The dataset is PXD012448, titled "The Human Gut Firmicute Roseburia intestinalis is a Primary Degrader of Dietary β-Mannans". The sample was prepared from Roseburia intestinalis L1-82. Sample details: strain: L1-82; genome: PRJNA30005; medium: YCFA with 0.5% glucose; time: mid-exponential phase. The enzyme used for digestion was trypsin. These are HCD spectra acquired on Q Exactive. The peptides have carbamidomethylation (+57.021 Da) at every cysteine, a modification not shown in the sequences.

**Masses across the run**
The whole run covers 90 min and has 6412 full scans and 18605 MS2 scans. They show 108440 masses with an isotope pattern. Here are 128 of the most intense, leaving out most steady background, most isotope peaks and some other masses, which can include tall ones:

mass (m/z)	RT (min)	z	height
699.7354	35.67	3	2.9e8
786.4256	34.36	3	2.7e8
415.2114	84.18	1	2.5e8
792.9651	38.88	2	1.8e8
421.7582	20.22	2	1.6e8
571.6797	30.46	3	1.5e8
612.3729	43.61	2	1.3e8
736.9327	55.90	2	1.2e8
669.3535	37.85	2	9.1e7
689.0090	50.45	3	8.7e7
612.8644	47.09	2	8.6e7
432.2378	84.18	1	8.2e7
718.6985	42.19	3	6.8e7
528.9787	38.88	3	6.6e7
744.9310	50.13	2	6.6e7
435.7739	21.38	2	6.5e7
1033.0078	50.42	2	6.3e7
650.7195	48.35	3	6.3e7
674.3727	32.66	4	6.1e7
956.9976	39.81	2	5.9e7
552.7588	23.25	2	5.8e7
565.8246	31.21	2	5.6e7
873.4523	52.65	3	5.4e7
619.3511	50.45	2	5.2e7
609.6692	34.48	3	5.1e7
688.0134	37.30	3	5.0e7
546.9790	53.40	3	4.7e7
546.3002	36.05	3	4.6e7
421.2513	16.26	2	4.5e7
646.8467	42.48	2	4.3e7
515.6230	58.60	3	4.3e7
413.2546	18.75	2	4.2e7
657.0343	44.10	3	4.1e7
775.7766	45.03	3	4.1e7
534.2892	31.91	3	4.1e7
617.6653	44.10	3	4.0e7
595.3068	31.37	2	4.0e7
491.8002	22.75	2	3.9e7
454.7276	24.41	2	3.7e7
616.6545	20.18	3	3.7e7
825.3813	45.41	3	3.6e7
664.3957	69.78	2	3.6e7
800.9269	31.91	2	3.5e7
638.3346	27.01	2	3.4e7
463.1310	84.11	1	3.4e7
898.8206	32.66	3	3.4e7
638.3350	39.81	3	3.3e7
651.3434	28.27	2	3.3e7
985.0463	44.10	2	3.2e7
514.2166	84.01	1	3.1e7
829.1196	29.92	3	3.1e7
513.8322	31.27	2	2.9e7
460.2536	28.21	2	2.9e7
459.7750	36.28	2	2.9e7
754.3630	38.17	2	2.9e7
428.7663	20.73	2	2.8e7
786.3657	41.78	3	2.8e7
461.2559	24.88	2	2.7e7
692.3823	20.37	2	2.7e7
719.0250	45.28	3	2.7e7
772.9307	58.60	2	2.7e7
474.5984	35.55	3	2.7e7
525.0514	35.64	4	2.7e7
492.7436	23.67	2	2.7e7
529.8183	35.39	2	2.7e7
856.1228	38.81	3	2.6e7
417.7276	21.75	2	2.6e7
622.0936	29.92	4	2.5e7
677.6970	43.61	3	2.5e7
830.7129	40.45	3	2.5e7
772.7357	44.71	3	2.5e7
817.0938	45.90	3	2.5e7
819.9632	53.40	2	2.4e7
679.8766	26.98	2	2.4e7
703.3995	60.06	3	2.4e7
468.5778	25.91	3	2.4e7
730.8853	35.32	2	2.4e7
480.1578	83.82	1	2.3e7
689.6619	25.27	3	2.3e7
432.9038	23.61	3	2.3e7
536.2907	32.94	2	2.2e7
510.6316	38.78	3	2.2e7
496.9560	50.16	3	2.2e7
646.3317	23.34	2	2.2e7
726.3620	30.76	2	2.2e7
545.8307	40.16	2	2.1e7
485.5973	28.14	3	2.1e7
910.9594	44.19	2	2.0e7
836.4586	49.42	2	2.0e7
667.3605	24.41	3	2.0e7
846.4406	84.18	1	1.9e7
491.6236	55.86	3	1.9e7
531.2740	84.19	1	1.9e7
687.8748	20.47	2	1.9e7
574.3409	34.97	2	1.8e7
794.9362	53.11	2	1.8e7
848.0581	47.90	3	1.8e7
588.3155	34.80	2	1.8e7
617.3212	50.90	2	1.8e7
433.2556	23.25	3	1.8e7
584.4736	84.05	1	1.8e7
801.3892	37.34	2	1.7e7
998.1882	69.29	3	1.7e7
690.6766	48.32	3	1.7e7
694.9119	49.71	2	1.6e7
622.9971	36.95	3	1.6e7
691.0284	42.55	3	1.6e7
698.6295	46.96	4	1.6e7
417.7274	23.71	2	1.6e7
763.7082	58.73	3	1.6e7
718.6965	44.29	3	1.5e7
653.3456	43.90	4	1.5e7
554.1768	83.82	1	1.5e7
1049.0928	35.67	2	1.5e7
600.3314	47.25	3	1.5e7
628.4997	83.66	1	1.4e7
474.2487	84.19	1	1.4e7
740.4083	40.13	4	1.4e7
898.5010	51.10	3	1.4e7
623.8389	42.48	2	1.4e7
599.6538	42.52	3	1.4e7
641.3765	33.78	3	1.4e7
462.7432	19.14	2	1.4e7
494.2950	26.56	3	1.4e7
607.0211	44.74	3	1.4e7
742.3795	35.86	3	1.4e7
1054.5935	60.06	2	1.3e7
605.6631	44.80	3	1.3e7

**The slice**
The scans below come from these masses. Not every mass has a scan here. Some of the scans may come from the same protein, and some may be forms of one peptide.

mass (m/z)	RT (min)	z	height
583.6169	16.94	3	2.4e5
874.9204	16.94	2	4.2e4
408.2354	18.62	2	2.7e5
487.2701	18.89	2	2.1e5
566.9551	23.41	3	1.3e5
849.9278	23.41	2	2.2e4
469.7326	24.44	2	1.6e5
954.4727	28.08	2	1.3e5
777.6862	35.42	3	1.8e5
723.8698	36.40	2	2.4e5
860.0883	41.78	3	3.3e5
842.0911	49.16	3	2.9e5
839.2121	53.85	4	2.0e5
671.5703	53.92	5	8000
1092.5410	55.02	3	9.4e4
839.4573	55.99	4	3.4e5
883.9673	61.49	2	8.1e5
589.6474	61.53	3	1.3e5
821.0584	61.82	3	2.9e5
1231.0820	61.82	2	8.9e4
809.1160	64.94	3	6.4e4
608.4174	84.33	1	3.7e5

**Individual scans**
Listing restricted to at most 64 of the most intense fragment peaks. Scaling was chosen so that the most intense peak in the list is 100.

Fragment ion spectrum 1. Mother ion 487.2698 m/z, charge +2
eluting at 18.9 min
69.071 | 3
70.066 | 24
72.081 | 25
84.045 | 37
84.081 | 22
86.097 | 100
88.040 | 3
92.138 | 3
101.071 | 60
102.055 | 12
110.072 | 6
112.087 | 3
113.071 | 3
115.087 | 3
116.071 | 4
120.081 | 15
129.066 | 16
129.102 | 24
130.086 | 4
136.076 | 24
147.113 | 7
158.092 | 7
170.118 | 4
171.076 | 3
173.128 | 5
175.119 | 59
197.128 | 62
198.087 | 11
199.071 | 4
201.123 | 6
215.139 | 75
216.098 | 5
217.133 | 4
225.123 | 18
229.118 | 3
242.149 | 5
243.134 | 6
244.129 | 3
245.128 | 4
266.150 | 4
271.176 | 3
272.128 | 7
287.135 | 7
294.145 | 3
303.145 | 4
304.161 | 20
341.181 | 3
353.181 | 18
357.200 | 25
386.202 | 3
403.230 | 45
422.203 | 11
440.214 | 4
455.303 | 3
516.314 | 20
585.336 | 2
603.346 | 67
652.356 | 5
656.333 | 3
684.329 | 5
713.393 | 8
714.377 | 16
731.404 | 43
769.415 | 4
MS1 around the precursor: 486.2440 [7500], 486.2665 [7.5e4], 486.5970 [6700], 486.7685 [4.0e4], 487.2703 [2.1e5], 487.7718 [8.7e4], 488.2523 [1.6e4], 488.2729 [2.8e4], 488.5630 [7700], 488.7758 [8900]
Proposed peptide: EIQSIVER (prob. 99%)
Ion assignments: imm(V) (72.08), imm(E-18) (84.05), imm(L/I) (86.10), imm(Q) (101.07), a1 (102.06), imm(R-17) (112.09), y1-17 (158.09), internal-SI-28 (173.13), y1 (175.12), internal-QS-18 (198.09), internal-SI (201.12), a2 (215.14), internal-QS (216.10), b2-18 (225.12), internal-VE (229.12), internal-IQ (242.15), b2 (243.13), y2-17 (287.14), y2 (304.16), b3-18 (353.18), y6-18(2+) (357.20), y3-17 (386.20), y3 (403.23), b4-18 (440.21), y4 (516.31), y5-18 (585.34), y5 (603.35), y6-18 (713.39), y6-17 (714.38), y6 (731.40)

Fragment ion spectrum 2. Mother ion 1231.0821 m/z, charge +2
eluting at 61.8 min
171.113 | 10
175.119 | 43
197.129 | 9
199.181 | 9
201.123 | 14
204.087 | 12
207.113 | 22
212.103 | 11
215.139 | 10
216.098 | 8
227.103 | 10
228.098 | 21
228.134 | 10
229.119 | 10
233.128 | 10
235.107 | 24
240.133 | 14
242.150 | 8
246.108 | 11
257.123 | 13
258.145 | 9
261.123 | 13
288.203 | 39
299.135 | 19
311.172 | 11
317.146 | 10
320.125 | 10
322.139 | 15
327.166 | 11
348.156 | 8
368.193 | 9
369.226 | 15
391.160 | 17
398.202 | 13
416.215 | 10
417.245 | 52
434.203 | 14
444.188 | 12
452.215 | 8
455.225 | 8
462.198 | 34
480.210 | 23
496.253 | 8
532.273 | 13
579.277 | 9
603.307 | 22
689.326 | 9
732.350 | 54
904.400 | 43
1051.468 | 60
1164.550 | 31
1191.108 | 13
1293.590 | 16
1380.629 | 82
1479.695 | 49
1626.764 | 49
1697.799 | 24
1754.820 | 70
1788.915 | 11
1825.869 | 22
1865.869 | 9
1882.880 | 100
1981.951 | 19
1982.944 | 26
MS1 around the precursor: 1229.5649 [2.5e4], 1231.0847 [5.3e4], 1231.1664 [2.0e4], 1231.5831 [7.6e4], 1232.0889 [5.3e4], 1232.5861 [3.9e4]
Proposed peptide: AYSSAVGAGAFVSEIFGDEADELR (prob. 99%)
Ion assignments: internal-AV (171.11), y1 (175.12), a2 (207.11), internal-SSA-18 (228.10), internal-AVG (228.13), b2 (235.11), internal-SAV-18 (240.13), internal-SSA (246.11), internal-GAGA (257.12), internal-SAV (258.15), y2 (288.20), internal-FGD (320.13), b3 (322.14), b4-18 (391.16), y3 (417.25), a5 (452.22), b5-18 (462.20), b5 (480.21), y4 (532.27), b6 (579.28), y5 (603.31), b8-18 (689.33), y6 (732.35), y8 (904.40), y9 (1051.47), y10 (1164.55), y11 (1293.59), y12 (1380.63), y13 (1479.70), y14 (1626.76), y15 (1697.80), y16 (1754.82), y17 (1825.87), y18-17 (1865.87), y18 (1882.88), y19 (1981.95), y19 iso1 (1982.94)

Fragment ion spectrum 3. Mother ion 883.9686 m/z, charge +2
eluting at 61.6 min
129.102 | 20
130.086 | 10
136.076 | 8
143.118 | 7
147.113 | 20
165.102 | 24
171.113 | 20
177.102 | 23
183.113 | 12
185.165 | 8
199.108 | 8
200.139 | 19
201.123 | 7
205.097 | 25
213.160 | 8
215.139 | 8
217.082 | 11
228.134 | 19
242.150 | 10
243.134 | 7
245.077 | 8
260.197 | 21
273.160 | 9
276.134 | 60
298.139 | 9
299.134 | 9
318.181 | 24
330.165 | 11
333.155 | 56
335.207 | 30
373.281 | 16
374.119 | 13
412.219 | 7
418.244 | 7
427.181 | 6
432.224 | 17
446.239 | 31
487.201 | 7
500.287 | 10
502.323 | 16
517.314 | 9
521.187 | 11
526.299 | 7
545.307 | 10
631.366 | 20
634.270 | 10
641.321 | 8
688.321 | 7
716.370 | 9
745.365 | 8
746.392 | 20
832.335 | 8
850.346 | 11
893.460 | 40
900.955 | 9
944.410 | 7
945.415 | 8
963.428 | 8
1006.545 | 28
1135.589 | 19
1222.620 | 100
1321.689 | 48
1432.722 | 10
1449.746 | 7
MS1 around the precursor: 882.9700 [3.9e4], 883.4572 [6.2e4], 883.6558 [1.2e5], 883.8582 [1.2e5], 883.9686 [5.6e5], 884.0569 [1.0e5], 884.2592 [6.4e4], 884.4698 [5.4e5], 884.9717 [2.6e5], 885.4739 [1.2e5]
Proposed peptide: IGFQVSELFDEELLK (prob. 99%)
Ion assignments: y1-18 (129.10), y1-17 (130.09), a2 (143.12), y1 (147.11), b2 (171.11), internal-GF-28 (177.10), internal-QV-28 (200.14), internal-GF (205.10), internal-EL-28 (215.14), internal-SE (217.08), internal-QV (228.13), internal-EL (243.13), internal-DE (245.08), y2 (260.20), internal-FQ (276.13), b3 (318.18), internal-SEL (330.17), internal-GFQ (333.16), y3 (373.28), internal-DEE (374.12), a4 (418.24), internal-GFQV (432.22), b4 (446.24), internal-DEEL (487.20), y4 (502.32), a5 (517.31), internal-FDEE (521.19), b5 (545.31), y5 (631.37), y12-18(2+) (716.37), y6 (746.39), y7 (893.46), y8 (1006.55), y9 (1135.59), y10 (1222.62), y11 (1321.69), y12-17 (1432.72), y12 (1449.75)

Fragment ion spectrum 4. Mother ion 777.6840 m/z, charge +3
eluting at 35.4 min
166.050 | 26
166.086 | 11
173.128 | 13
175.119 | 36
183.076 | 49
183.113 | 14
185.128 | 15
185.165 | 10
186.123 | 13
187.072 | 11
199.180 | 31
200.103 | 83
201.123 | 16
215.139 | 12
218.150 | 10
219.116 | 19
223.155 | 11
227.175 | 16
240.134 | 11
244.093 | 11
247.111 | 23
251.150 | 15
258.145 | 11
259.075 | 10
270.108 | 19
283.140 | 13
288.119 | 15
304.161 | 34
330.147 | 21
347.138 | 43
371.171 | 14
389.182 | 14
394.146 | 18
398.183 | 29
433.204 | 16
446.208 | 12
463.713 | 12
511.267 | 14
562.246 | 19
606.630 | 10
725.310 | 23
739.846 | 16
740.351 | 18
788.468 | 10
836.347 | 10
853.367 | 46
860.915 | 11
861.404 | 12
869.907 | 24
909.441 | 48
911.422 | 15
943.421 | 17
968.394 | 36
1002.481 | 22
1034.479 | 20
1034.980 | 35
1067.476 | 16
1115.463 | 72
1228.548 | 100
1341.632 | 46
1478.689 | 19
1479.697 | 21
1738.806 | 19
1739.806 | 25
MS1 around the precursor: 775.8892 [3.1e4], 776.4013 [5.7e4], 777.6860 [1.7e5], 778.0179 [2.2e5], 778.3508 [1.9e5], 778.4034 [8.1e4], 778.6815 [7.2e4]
Proposed peptide: AQM[Oxidation]VM[Oxidation]PYHILFDQYEEER (prob. 99%)
Ion assignments: y1 (175.12), b2-17 (183.08), internal-IL-28 (199.18), b2 (200.10), internal-M[Oxidation]V-28 (219.12), internal-HI-28 (223.16), internal-IL (227.18), internal-DQ (244.09), internal-M[Oxidation]V (247.11), internal-HI (251.15), b3-64 (283.14), y2 (304.16), b3 (347.14), internal-M[Oxidation]VM[Oxidation] (394.15), internal-PYH (398.18), y3 (433.20), b4 (446.21), internal-PYHI (511.27), y4 (562.25), y5 (725.31), b12(2+) (739.85), b12(2+) iso1 (740.35), y13(2+) (869.91), y14-64(2+) (911.42), y14(2+) (943.42), y7 (968.39), y8 (1115.46), y9 (1228.55), y10 (1341.63), b12 (1478.69), b12 iso1 (1479.70), y13 (1738.81), y13 iso1 (1739.81)

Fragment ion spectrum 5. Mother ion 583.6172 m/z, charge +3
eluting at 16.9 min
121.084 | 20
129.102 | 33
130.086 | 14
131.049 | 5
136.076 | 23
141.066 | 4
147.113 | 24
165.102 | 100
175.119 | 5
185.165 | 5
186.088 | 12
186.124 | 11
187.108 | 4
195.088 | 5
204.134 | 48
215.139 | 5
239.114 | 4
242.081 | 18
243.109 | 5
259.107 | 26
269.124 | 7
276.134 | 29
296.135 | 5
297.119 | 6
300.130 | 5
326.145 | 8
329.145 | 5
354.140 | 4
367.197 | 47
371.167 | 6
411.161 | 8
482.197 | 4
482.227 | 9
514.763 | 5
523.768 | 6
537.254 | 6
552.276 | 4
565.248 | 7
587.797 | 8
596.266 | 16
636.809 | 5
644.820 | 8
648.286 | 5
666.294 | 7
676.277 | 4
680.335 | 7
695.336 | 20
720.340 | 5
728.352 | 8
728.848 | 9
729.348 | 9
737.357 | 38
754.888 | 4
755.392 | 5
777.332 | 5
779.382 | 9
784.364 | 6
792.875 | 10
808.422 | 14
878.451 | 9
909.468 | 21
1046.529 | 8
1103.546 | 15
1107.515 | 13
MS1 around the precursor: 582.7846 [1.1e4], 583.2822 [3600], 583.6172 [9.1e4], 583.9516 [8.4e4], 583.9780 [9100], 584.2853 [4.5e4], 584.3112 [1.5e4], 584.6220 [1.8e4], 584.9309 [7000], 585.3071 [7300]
Proposed peptide: FQGGANAGHTIVNDYGK (prob. 99%)
Ion assignments: y1-18 (129.10), y1-17 (130.09), imm(Y) (136.08), y1 (147.11), internal-QG (186.09), y2-18 (186.12), y2-17 (187.11), internal-GH (195.09), y2 (204.13), internal-TI (215.14), internal-HT (239.11), internal-QGG (243.11), b2-17 (259.11), b2 (276.13), internal-GHT (296.14), internal-GGAN (300.13), internal-VND (329.15), y3 (367.20), y4 (482.23), y9-18(2+) (514.76), y9(2+) (523.77), y10(2+) (552.28), y11(2+) (587.80), y5 (596.27), y12(2+) (644.82), y13(2+) (680.34), y6 (695.34), y15-18(2+) (728.35), y15-17(2+) (728.85), y15-17(2+) iso1 (729.35), y15(2+) (737.36), y7 (808.42), y8 (909.47), y9 (1046.53), y10 (1103.55)

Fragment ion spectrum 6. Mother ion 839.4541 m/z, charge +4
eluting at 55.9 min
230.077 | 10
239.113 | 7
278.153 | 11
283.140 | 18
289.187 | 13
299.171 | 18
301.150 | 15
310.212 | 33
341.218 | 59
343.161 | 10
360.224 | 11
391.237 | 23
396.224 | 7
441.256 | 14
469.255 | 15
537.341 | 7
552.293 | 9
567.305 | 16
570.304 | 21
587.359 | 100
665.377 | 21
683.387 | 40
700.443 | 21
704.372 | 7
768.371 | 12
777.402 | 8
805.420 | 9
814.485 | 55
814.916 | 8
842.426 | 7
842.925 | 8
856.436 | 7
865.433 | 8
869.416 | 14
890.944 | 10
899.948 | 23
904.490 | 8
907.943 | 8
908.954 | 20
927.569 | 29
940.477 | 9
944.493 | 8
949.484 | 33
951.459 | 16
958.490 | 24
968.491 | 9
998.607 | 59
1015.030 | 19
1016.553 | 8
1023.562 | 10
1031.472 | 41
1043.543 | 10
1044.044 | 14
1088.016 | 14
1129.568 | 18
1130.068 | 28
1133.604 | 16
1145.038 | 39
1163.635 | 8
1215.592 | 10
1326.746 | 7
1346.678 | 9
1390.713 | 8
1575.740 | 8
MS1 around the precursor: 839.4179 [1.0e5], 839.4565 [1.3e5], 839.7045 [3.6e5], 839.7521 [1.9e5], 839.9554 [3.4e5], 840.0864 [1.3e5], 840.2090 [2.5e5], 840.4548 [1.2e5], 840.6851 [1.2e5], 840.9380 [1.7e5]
Proposed peptide: FALHTLPSGVFYGHTTSVIGN[Deamidated]GVALNIPVLMK (prob. 90%)
Ion assignments: internal-GN[Deamidated]G (230.08), internal-HT (239.11), y2 (278.15), internal-ALN (299.17), internal-IPV (310.21), internal-LNI (341.22), internal-IGN[Deamidated]G (343.16), y3 (391.24), internal-PVLM (441.26), b4 (469.26), b5-18 (552.29), b5 (570.30), y5 (587.36), b6-18 (665.38), b6 (683.39), y6 (700.44), y7 (814.49), b15(2+) (814.92), b16-18(2+) (856.44), b16(2+) (865.43), b17-18(2+) (899.95), b17(2+) (908.95), y8 (927.57), b18-18(2+) (949.48), b18(2+) (958.49), y9 (998.61), b19(2+) (1015.03), b10 (1023.56), b20(2+) (1043.54), b20(2+) iso1 (1044.04), b22(2+) (1129.57), b22(2+) iso1 (1130.07), y13 (1326.75), b13 (1390.71)

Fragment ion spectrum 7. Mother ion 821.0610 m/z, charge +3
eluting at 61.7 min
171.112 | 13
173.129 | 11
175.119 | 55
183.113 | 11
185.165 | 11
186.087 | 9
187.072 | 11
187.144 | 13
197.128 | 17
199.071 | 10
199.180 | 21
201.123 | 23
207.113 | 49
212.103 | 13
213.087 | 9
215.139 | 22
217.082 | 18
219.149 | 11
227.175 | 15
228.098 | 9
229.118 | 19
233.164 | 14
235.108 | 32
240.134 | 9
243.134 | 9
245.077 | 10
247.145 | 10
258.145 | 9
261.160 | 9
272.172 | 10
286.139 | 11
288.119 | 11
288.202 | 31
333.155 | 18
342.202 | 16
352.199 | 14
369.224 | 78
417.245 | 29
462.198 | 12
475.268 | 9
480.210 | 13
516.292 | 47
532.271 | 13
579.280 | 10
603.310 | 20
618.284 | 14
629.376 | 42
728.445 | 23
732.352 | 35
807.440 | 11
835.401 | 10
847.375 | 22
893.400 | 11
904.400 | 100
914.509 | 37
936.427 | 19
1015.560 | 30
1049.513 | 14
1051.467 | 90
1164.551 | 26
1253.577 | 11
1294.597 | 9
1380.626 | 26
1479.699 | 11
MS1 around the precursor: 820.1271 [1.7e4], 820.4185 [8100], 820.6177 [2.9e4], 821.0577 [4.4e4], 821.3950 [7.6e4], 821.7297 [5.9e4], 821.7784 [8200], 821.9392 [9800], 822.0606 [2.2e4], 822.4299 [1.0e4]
Same neutral mass as scan 2, at another charge and at about the same time. The peaks in common include that scan's y4, y5, y6, y8, y9, y10, y12 and y13.
Proposed peptide: AYSSAVGAGAFVSEIFGDEADELR (prob. 99%)
Ion assignments: internal-AV (171.11), y1 (175.12), internal-GAG (186.09), internal-AD (187.07), internal-SE-18 (199.07), a2 (207.11), internal-EI-28 (215.14), internal-SE (217.08), internal-FV-28 (219.15), internal-IF-28 (233.16), b2 (235.11), internal-SAV-18 (240.13), internal-EI (243.13), internal-DE (245.08), internal-FV (247.15), internal-SAV (258.15), internal-IF (261.16), y2 (288.20), y3 (417.25), b5-18 (462.20), b5 (480.21), y4 (532.27), b6 (579.28), y5 (603.31), b7-18 (618.28), y6 (732.35), b10 (835.40), y7 (847.38), y8 (904.40), y9 (1051.47), y10 (1164.55), y12 (1380.63), y13 (1479.70)

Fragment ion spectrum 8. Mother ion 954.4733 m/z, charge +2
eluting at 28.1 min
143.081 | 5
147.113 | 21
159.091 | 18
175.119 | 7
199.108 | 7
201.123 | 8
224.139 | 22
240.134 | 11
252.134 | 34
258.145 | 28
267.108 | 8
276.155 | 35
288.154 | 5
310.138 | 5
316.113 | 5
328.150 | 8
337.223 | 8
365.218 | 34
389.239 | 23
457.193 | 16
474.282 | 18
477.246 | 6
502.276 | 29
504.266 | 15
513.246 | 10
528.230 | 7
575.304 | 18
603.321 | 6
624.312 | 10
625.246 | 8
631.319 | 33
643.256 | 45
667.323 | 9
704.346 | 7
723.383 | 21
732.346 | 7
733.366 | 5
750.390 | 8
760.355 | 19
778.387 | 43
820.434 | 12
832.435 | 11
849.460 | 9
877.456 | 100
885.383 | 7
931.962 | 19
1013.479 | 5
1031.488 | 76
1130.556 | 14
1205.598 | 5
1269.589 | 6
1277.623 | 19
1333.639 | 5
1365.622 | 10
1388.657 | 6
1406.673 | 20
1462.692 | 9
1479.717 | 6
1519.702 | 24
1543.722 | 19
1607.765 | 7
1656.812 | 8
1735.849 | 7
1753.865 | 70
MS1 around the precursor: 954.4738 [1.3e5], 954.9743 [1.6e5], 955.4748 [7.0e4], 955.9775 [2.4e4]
Proposed peptide: CLLREMAEADAKMIEK (prob. 75%)
Ion assignments: y1 (147.11), y2-18 (258.15), y2 (276.16), y3 (389.24), b13(2+) (760.36), b12 (1388.66), b13 (1519.70)

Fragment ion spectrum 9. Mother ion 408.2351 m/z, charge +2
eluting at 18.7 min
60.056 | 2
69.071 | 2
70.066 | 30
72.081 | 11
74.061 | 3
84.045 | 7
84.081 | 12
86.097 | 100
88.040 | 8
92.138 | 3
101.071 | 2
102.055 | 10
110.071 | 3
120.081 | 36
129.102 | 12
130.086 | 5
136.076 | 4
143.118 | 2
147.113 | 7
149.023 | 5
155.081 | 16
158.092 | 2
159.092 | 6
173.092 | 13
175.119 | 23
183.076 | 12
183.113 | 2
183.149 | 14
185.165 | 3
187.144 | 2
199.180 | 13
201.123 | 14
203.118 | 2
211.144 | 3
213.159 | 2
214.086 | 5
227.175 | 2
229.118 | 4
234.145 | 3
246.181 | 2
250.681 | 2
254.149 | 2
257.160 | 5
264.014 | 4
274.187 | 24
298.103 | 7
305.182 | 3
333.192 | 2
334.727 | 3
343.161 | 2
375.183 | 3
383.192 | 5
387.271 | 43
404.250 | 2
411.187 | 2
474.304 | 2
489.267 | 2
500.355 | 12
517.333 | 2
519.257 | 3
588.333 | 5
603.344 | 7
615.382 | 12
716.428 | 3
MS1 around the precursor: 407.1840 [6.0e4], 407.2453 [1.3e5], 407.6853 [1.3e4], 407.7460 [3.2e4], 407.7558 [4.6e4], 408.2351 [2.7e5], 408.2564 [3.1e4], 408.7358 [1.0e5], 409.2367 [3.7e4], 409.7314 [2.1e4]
Proposed peptide: EADIIVR (prob. 99%)
Ion assignments: imm(V) (72.08), imm(E-18) (84.05), imm(L/I) (86.10), imm(D) (88.04), a1 (102.06), y1-17 (158.09), a2 (173.09), y1 (175.12), b2-18 (183.08), internal-IV-28 (185.17), internal-II-28 (199.18), internal-DI-28 (201.12), internal-IV (213.16), internal-II (227.18), internal-DI (229.12), y4(2+) (250.68), y2-17 (257.16), y2 (274.19), b3-18 (298.10), y3 (387.27), b4-18 (411.19), y4 (500.36), y5 (615.38)

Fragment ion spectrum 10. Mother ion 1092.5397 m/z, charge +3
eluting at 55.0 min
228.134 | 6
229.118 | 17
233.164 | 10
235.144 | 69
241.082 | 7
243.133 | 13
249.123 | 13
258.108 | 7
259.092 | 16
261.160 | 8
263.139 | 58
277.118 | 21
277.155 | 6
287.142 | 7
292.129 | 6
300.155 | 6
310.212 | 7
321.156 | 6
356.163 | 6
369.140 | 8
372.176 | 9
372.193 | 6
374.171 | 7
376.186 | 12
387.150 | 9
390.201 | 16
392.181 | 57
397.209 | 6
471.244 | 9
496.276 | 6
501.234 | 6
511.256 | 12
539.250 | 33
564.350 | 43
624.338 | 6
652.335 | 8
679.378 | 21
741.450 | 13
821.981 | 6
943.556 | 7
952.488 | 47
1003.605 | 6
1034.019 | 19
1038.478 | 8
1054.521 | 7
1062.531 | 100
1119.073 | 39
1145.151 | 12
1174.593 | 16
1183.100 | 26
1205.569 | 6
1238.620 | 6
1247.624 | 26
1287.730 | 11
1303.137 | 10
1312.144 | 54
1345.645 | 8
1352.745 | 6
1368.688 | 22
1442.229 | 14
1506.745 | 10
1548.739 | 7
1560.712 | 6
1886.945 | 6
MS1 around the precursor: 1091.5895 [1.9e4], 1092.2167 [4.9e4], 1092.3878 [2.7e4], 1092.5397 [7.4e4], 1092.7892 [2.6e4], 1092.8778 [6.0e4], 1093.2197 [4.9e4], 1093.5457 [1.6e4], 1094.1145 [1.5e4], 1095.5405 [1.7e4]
Proposed peptide: YVEFIEEQIGYPITMVSNGPGRDDIIYR isolated at M+1 (prob. 90%)
Ion assignments: internal-VE (229.12), internal-FI-28 (233.16), a2 (235.14), internal-EE-18 (241.08), internal-IE (243.13), internal-EF-28 (249.12), internal-EQ (258.11), internal-EE (259.09), internal-FI (261.16), b2 (263.14), internal-EF (277.12), internal-IY (277.16), y2-17 (321.16), internal-EEQ-18 (369.14), internal-IEE (372.18), internal-EFI-18 (372.19), b3-18 (374.17), internal-VEF (376.19), internal-EEQ (387.15), internal-EFI (390.20), b3 (392.18), a4 (511.26), b4 (539.25), y4 (564.35), a5 (624.34), b5 (652.34), y5 (679.38), y17(2+) (952.49), y18(2+) (1034.02), b8 (1038.48), y19(2+) (1062.53), y20(2+) (1119.07), y21-17(2+) (1174.59), y21(2+) (1183.10), y22-18(2+) (1238.62), y22(2+) (1247.62), y23-18(2+) (1303.14), y23(2+) (1312.14), y12-17 (1345.65), y24(2+) (1368.69), y25(2+) (1442.23), y26(2+) (1506.75), y17-17 (1886.95)

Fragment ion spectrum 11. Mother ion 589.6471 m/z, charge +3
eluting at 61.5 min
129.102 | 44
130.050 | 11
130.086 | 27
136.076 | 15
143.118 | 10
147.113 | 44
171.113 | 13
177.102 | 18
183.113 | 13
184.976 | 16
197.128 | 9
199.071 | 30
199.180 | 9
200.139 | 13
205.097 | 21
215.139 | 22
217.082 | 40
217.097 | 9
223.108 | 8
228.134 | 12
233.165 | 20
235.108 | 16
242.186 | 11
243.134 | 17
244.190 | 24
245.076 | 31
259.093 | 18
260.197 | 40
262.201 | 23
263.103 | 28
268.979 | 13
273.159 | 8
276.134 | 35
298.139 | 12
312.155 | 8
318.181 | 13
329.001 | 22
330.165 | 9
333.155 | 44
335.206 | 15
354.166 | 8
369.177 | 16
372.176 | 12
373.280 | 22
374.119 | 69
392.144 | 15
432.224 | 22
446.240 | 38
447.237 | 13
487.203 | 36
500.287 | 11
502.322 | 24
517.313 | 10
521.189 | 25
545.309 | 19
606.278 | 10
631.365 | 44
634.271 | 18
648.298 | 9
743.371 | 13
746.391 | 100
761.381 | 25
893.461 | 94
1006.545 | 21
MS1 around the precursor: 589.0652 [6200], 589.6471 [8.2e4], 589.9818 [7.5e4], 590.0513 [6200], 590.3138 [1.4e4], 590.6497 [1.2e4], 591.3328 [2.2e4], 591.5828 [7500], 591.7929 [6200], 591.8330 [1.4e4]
The same neutral mass as scan 3, at another charge and at about the same time. Shared peaks include that scan's y1, y2, y3, y4, y5, y6, y7 and y8.
Proposed peptide: IGFQVSELFDEELLK (prob. 99%)
Ion assignments: y1-18 (129.10), y1-17 (130.09), a2 (143.12), y1 (147.11), b2 (171.11), y2-18 (242.19), y2 (260.20), internal-SEL-18 (312.16), b3 (318.18), internal-SEL (330.17), internal-GFQ (333.16), internal-EEL-18 (354.17), internal-EEL (372.18), y3 (373.28), internal-DEE (374.12), internal-FDE (392.14), internal-GFQV (432.22), b4 (446.24), y7(2+) (447.24), internal-DEEL (487.20), y4 (502.32), a5 (517.31), internal-FDEE (521.19), b5 (545.31), y5 (631.37), b7-18 (743.37), y6 (746.39), b7 (761.38), y7 (893.46), y8 (1006.55)

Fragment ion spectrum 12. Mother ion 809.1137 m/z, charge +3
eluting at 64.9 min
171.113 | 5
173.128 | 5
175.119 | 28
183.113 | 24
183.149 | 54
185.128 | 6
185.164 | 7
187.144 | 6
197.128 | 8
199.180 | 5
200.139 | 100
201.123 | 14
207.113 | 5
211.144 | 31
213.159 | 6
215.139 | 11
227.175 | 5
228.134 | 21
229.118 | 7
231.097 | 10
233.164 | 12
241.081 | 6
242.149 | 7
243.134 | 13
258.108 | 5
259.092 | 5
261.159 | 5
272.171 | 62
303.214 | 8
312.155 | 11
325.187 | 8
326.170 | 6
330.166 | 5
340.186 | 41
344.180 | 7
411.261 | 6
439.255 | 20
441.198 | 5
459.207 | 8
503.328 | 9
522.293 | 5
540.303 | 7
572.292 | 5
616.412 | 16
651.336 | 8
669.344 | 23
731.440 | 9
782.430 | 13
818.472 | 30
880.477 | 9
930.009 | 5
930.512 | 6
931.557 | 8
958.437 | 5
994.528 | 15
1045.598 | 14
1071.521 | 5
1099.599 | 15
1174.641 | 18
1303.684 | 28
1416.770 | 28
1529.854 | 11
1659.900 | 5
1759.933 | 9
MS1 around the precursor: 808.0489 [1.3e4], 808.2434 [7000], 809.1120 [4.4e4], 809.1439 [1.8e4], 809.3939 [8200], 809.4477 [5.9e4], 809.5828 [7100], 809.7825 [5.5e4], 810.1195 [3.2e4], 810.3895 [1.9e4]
Proposed peptide: NLPIEVTEILEENLSDLTVKR (prob. 99%)
Ion assignments: internal-VT-28 (173.13), y1 (175.12), internal-VT-18 (183.11), internal-LP-28 (183.15), internal-LT-28 (187.14), internal-LT-18 (197.13), internal-IL-28 (199.18), a2 (200.14), internal-VT (201.12), internal-LP (211.14), internal-LT (215.14), internal-IL (227.18), b2 (228.13), internal-EV (229.12), internal-TE (231.10), internal-EE-18 (241.08), internal-IE (243.13), internal-EE (259.09), y2 (303.21), internal-EVT-18 (312.16), b3 (325.19), internal-TEI-18 (326.17), internal-EVT (330.17), internal-PIE (340.19), internal-TEI (344.18), internal-PIEV (439.26), internal-EVTE (459.21), y4 (503.33), internal-PIEVT (540.30), y5 (616.41), internal-PIEVTE (669.34), y6 (731.44), y7 (818.47), y15(2+) (880.48), y16(2+) (930.01), y16(2+) iso1 (930.51), y8 (931.56), y17(2+) (994.53), y9 (1045.60), y19(2+) (1099.60), y10 (1174.64), y11 (1303.68), y12 (1416.77), y13 (1529.85), y15 (1759.93)

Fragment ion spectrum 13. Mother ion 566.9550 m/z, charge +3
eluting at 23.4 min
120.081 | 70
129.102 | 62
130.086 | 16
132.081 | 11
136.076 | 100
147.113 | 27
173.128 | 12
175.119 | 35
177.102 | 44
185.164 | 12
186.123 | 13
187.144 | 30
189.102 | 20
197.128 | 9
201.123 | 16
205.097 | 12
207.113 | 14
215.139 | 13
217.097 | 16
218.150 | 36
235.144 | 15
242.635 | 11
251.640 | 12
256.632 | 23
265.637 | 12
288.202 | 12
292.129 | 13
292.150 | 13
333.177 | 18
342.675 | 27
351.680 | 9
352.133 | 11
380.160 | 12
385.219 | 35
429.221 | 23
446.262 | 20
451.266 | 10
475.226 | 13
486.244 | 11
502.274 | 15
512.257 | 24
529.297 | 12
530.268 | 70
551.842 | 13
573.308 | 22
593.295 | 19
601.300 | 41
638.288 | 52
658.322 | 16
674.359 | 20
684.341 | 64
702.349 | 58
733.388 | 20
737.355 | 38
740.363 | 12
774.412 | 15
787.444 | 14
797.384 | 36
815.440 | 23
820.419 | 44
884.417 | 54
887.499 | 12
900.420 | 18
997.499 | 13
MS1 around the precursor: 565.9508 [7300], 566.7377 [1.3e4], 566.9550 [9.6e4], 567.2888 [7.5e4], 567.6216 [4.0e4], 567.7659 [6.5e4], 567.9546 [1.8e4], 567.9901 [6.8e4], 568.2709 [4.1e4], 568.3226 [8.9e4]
Proposed peptide: RGTNTATLSGFM[Oxidation]IDAK (prob. 99%)
Ion assignments: imm(F) (120.08), y1-18 (129.10), y1-17 (130.09), y1 (147.11), internal-GF-28 (177.10), internal-TL-28 (187.14), internal-TL-18 (197.13), y2-17 (201.12), internal-GF (205.10), internal-TL (215.14), y2 (218.15), b5-18(2+) (256.63), b5(2+) (265.64), internal-SGF (292.13), b6-18(2+) (292.15), y3 (333.18), b7-18(2+) (342.68), b7(2+) (351.68), internal-GFM[Oxidation] (352.13), b4 (429.22), y4 (446.26), a5 (502.27), b5-18 (512.26), y5-64 (529.30), b5 (530.27), a6 (573.31), y5 (593.30), b6 (601.30), a7 (674.36), b7-18 (684.34), b7 (702.35), y7-64 (733.39), y6 (740.36), a8 (787.44), y7 (797.38), b8 (815.44), y8-64 (820.42), y8 (884.42), y9 (997.50)

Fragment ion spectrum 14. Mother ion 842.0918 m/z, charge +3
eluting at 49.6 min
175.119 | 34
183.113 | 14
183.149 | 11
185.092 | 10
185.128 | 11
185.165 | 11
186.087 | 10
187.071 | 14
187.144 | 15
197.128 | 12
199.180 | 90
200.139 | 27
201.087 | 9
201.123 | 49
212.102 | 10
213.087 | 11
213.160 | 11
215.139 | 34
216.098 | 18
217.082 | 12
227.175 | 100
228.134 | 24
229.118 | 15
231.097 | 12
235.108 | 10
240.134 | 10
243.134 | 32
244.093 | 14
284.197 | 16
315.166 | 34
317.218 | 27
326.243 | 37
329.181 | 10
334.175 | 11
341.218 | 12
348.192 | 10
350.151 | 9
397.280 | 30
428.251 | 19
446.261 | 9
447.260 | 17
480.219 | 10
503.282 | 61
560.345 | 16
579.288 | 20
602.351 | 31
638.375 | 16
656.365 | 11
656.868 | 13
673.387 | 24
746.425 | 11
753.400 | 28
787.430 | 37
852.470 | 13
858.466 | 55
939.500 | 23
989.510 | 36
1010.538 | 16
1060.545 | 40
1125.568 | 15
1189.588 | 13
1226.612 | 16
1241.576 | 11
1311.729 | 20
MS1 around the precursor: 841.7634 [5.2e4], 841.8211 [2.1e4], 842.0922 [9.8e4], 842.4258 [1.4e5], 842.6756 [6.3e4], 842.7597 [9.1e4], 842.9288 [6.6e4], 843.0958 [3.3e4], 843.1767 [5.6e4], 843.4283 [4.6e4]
Proposed peptide: unknown
Some peaks fit a peptide that may have been co-isolated: IIVAYWSQTGNTEAMANAVGEGIK/3 at m/z 841.76, with b2 (227.18), y3 (317.22), b3 (326.24), b4 (397.28), y4 (446.26), y5 (503.28), b5 (560.35), y6 (602.35), y7 (673.39), b6 (746.43), y8 (787.43), y9 (858.47), y10 (989.51), y11 (1060.55), y12 (1189.59)

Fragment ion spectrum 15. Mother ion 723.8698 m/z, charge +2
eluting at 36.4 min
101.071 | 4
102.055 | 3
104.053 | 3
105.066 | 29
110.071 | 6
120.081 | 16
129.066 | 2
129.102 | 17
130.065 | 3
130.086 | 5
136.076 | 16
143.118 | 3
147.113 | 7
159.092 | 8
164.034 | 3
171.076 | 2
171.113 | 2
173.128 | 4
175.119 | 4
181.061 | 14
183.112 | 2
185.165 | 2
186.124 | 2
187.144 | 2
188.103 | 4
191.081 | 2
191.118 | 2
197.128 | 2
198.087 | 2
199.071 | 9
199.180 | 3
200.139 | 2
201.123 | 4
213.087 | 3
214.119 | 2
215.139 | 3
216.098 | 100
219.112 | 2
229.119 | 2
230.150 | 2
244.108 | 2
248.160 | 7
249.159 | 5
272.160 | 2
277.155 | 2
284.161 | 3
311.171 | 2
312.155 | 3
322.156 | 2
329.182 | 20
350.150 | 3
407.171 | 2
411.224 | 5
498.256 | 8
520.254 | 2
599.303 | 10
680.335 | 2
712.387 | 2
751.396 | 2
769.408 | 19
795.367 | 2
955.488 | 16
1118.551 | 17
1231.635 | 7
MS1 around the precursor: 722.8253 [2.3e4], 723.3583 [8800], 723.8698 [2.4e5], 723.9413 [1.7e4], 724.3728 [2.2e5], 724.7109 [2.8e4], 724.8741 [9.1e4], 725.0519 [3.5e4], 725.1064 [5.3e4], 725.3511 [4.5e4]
Proposed peptide: SQIYWGITSYTK (prob. 99%)
Ion assignments: imm(Q) (101.07), y1-18 (129.10), y1-17 (130.09), imm(Y) (136.08), internal-GI-28 (143.12), y1 (147.11), imm(W) (159.09), internal-GI (171.11), internal-IT-28 (187.14), a2 (188.10), internal-IT-18 (197.13), b2-18 (198.09), b2-17 (199.07), internal-IT (215.14), b2 (216.10), y2-18 (230.15), internal-WG (244.11), y2 (248.16), internal-IY-28 (249.16), internal-GIT (272.16), internal-IY (277.16), b3-18 (311.17), b3-17 (312.16), internal-YW-28 (322.16), b3 (329.18), internal-YW (350.15), internal-YWG (407.17), y3 (411.22), y4 (498.26), internal-IYWG (520.25), y5 (599.30), y6 (712.39), y7-18 (751.40), y7 (769.41), y8 (955.49), y9 (1118.55), y10 (1231.64)

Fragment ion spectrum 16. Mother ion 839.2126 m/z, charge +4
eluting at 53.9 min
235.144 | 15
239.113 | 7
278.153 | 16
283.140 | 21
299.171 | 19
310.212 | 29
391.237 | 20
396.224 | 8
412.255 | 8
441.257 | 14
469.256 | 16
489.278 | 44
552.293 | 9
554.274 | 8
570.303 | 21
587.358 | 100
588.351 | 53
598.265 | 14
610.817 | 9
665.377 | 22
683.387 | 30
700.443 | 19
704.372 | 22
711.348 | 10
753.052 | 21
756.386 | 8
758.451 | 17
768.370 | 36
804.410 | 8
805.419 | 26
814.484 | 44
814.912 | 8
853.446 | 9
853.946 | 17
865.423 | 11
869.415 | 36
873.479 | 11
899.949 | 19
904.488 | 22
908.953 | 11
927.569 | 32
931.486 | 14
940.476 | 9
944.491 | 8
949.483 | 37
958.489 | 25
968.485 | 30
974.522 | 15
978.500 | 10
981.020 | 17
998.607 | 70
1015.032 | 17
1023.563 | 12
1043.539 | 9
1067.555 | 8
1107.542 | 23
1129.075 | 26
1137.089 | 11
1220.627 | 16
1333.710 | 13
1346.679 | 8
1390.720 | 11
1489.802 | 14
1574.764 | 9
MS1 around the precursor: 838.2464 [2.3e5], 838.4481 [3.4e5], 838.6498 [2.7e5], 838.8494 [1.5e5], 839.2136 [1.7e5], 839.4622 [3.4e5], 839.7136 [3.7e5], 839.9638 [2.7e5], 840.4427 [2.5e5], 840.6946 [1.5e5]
Relative to scan 6, this peptide measures about 0.97 Da lighter. Shared peaks include scan 6's b20(2+), y2, y3, y5, y6, y7, y8 and y9. Moved by the same mass, divided by the ion's charge: that scan's b22(2+) to 1129.08.
Proposed peptide: FALHTLPSGVFYGHTTSVIGNGVALNIPVLMK (prob. 99%)
Ion assignments: internal-HT (239.11), y2 (278.15), internal-ALN (299.17), internal-IPV (310.21), y3 (391.24), internal-ALNI (412.26), b4 (469.26), b5-18 (552.29), b5 (570.30), y5 (587.36), b6-18 (665.38), b6 (683.39), y6 (700.44), b22(3+) (753.05), y7 (814.48), b15(2+) (814.91), b17-18(2+) (899.95), b17(2+) (908.95), y8 (927.57), b18-18(2+) (949.48), b18(2+) (958.49), y9 (998.61), b19(2+) (1015.03), b10 (1023.56), b20(2+) (1043.54), b22(2+) (1129.08), b13 (1390.72)
Further peaks fit a co-eluting peptide: GTLHLNDNLEILGVKEDVQTTVVTGIEM[Oxidation]FR/4 at m/z 840.19, with y4 (598.27), y5 (711.35), y6 (768.37), y7 (869.42), y8 (968.49), b9 (978.50), y9 (1067.56), b10 (1107.54), b11 (1220.63), b12 (1333.71), b14 (1489.80)

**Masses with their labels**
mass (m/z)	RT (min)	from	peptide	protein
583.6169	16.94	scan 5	FQGGANAGHTIVNDYGK	purA
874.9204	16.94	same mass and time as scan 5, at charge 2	FQGGANAGHTIVNDYGK	purA
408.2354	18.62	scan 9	EADIIVR	purA
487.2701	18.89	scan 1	EIQSIVER	purA
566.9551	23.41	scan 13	RGTNTATLSGFM[Oxidation]IDAK	Uncharacterized protein (C7GHT0)
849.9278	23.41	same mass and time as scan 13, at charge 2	RGTNTATLSGFM[Oxidation]IDAK	Uncharacterized protein (C7GHT0)
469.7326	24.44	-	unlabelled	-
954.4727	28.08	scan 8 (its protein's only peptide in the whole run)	CLLREMAEADAKMIEK (uncertain)	Uncharacterized protein (C7G8N4), if the peptide is right (rests on one peptide)
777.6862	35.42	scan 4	AQM[Oxidation]VM[Oxidation]PYHILFDQYEEER	purA
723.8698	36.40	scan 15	SQIYWGITSYTK	Uncharacterized protein (C7GHT0)
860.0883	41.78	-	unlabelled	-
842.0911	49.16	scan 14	unlabelled	-
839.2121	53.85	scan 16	FALHTLPSGVFYGHTTSVIGNGVALNIPVLMK	purA
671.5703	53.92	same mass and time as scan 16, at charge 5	FALHTLPSGVFYGHTTSVIGNGVALNIPVLMK	purA
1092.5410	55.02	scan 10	YVEFIEEQIGYPITMVSNGPGRDDIIYR isolated at M+1	purA
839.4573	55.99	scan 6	FALHTLPSGVFYGHTTSVIGN[Deamidated]GVALNIPVLMK	purA
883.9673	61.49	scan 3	IGFQVSELFDEELLK	purA
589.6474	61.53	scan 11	IGFQVSELFDEELLK	purA
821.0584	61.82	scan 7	AYSSAVGAGAFVSEIFGDEADELR	purA
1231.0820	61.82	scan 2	AYSSAVGAGAFVSEIFGDEADELR	purA
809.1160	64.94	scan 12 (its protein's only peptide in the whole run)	NLPIEVTEILEENLSDLTVKR	KOW domain-containing protein (C7GCY1) (rests on one peptide)
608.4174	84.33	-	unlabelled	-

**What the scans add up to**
- Scans 1, 2, 3, 4, 5, 6, 7, 9, 10, 11 and 16: 8 peptides of Adenylosuccinate synthetase (purA, C7G7Z6). These scans cover residues 25-88, 101-118, 142-156, 266-289 and 397-424 of its 426 residues.
- Scans 13 and 15: 2 peptides of Uncharacterized protein (RIL182_02490, C7GHT0). These scans cover residues 94-105 and 144-159 of its 174 residues.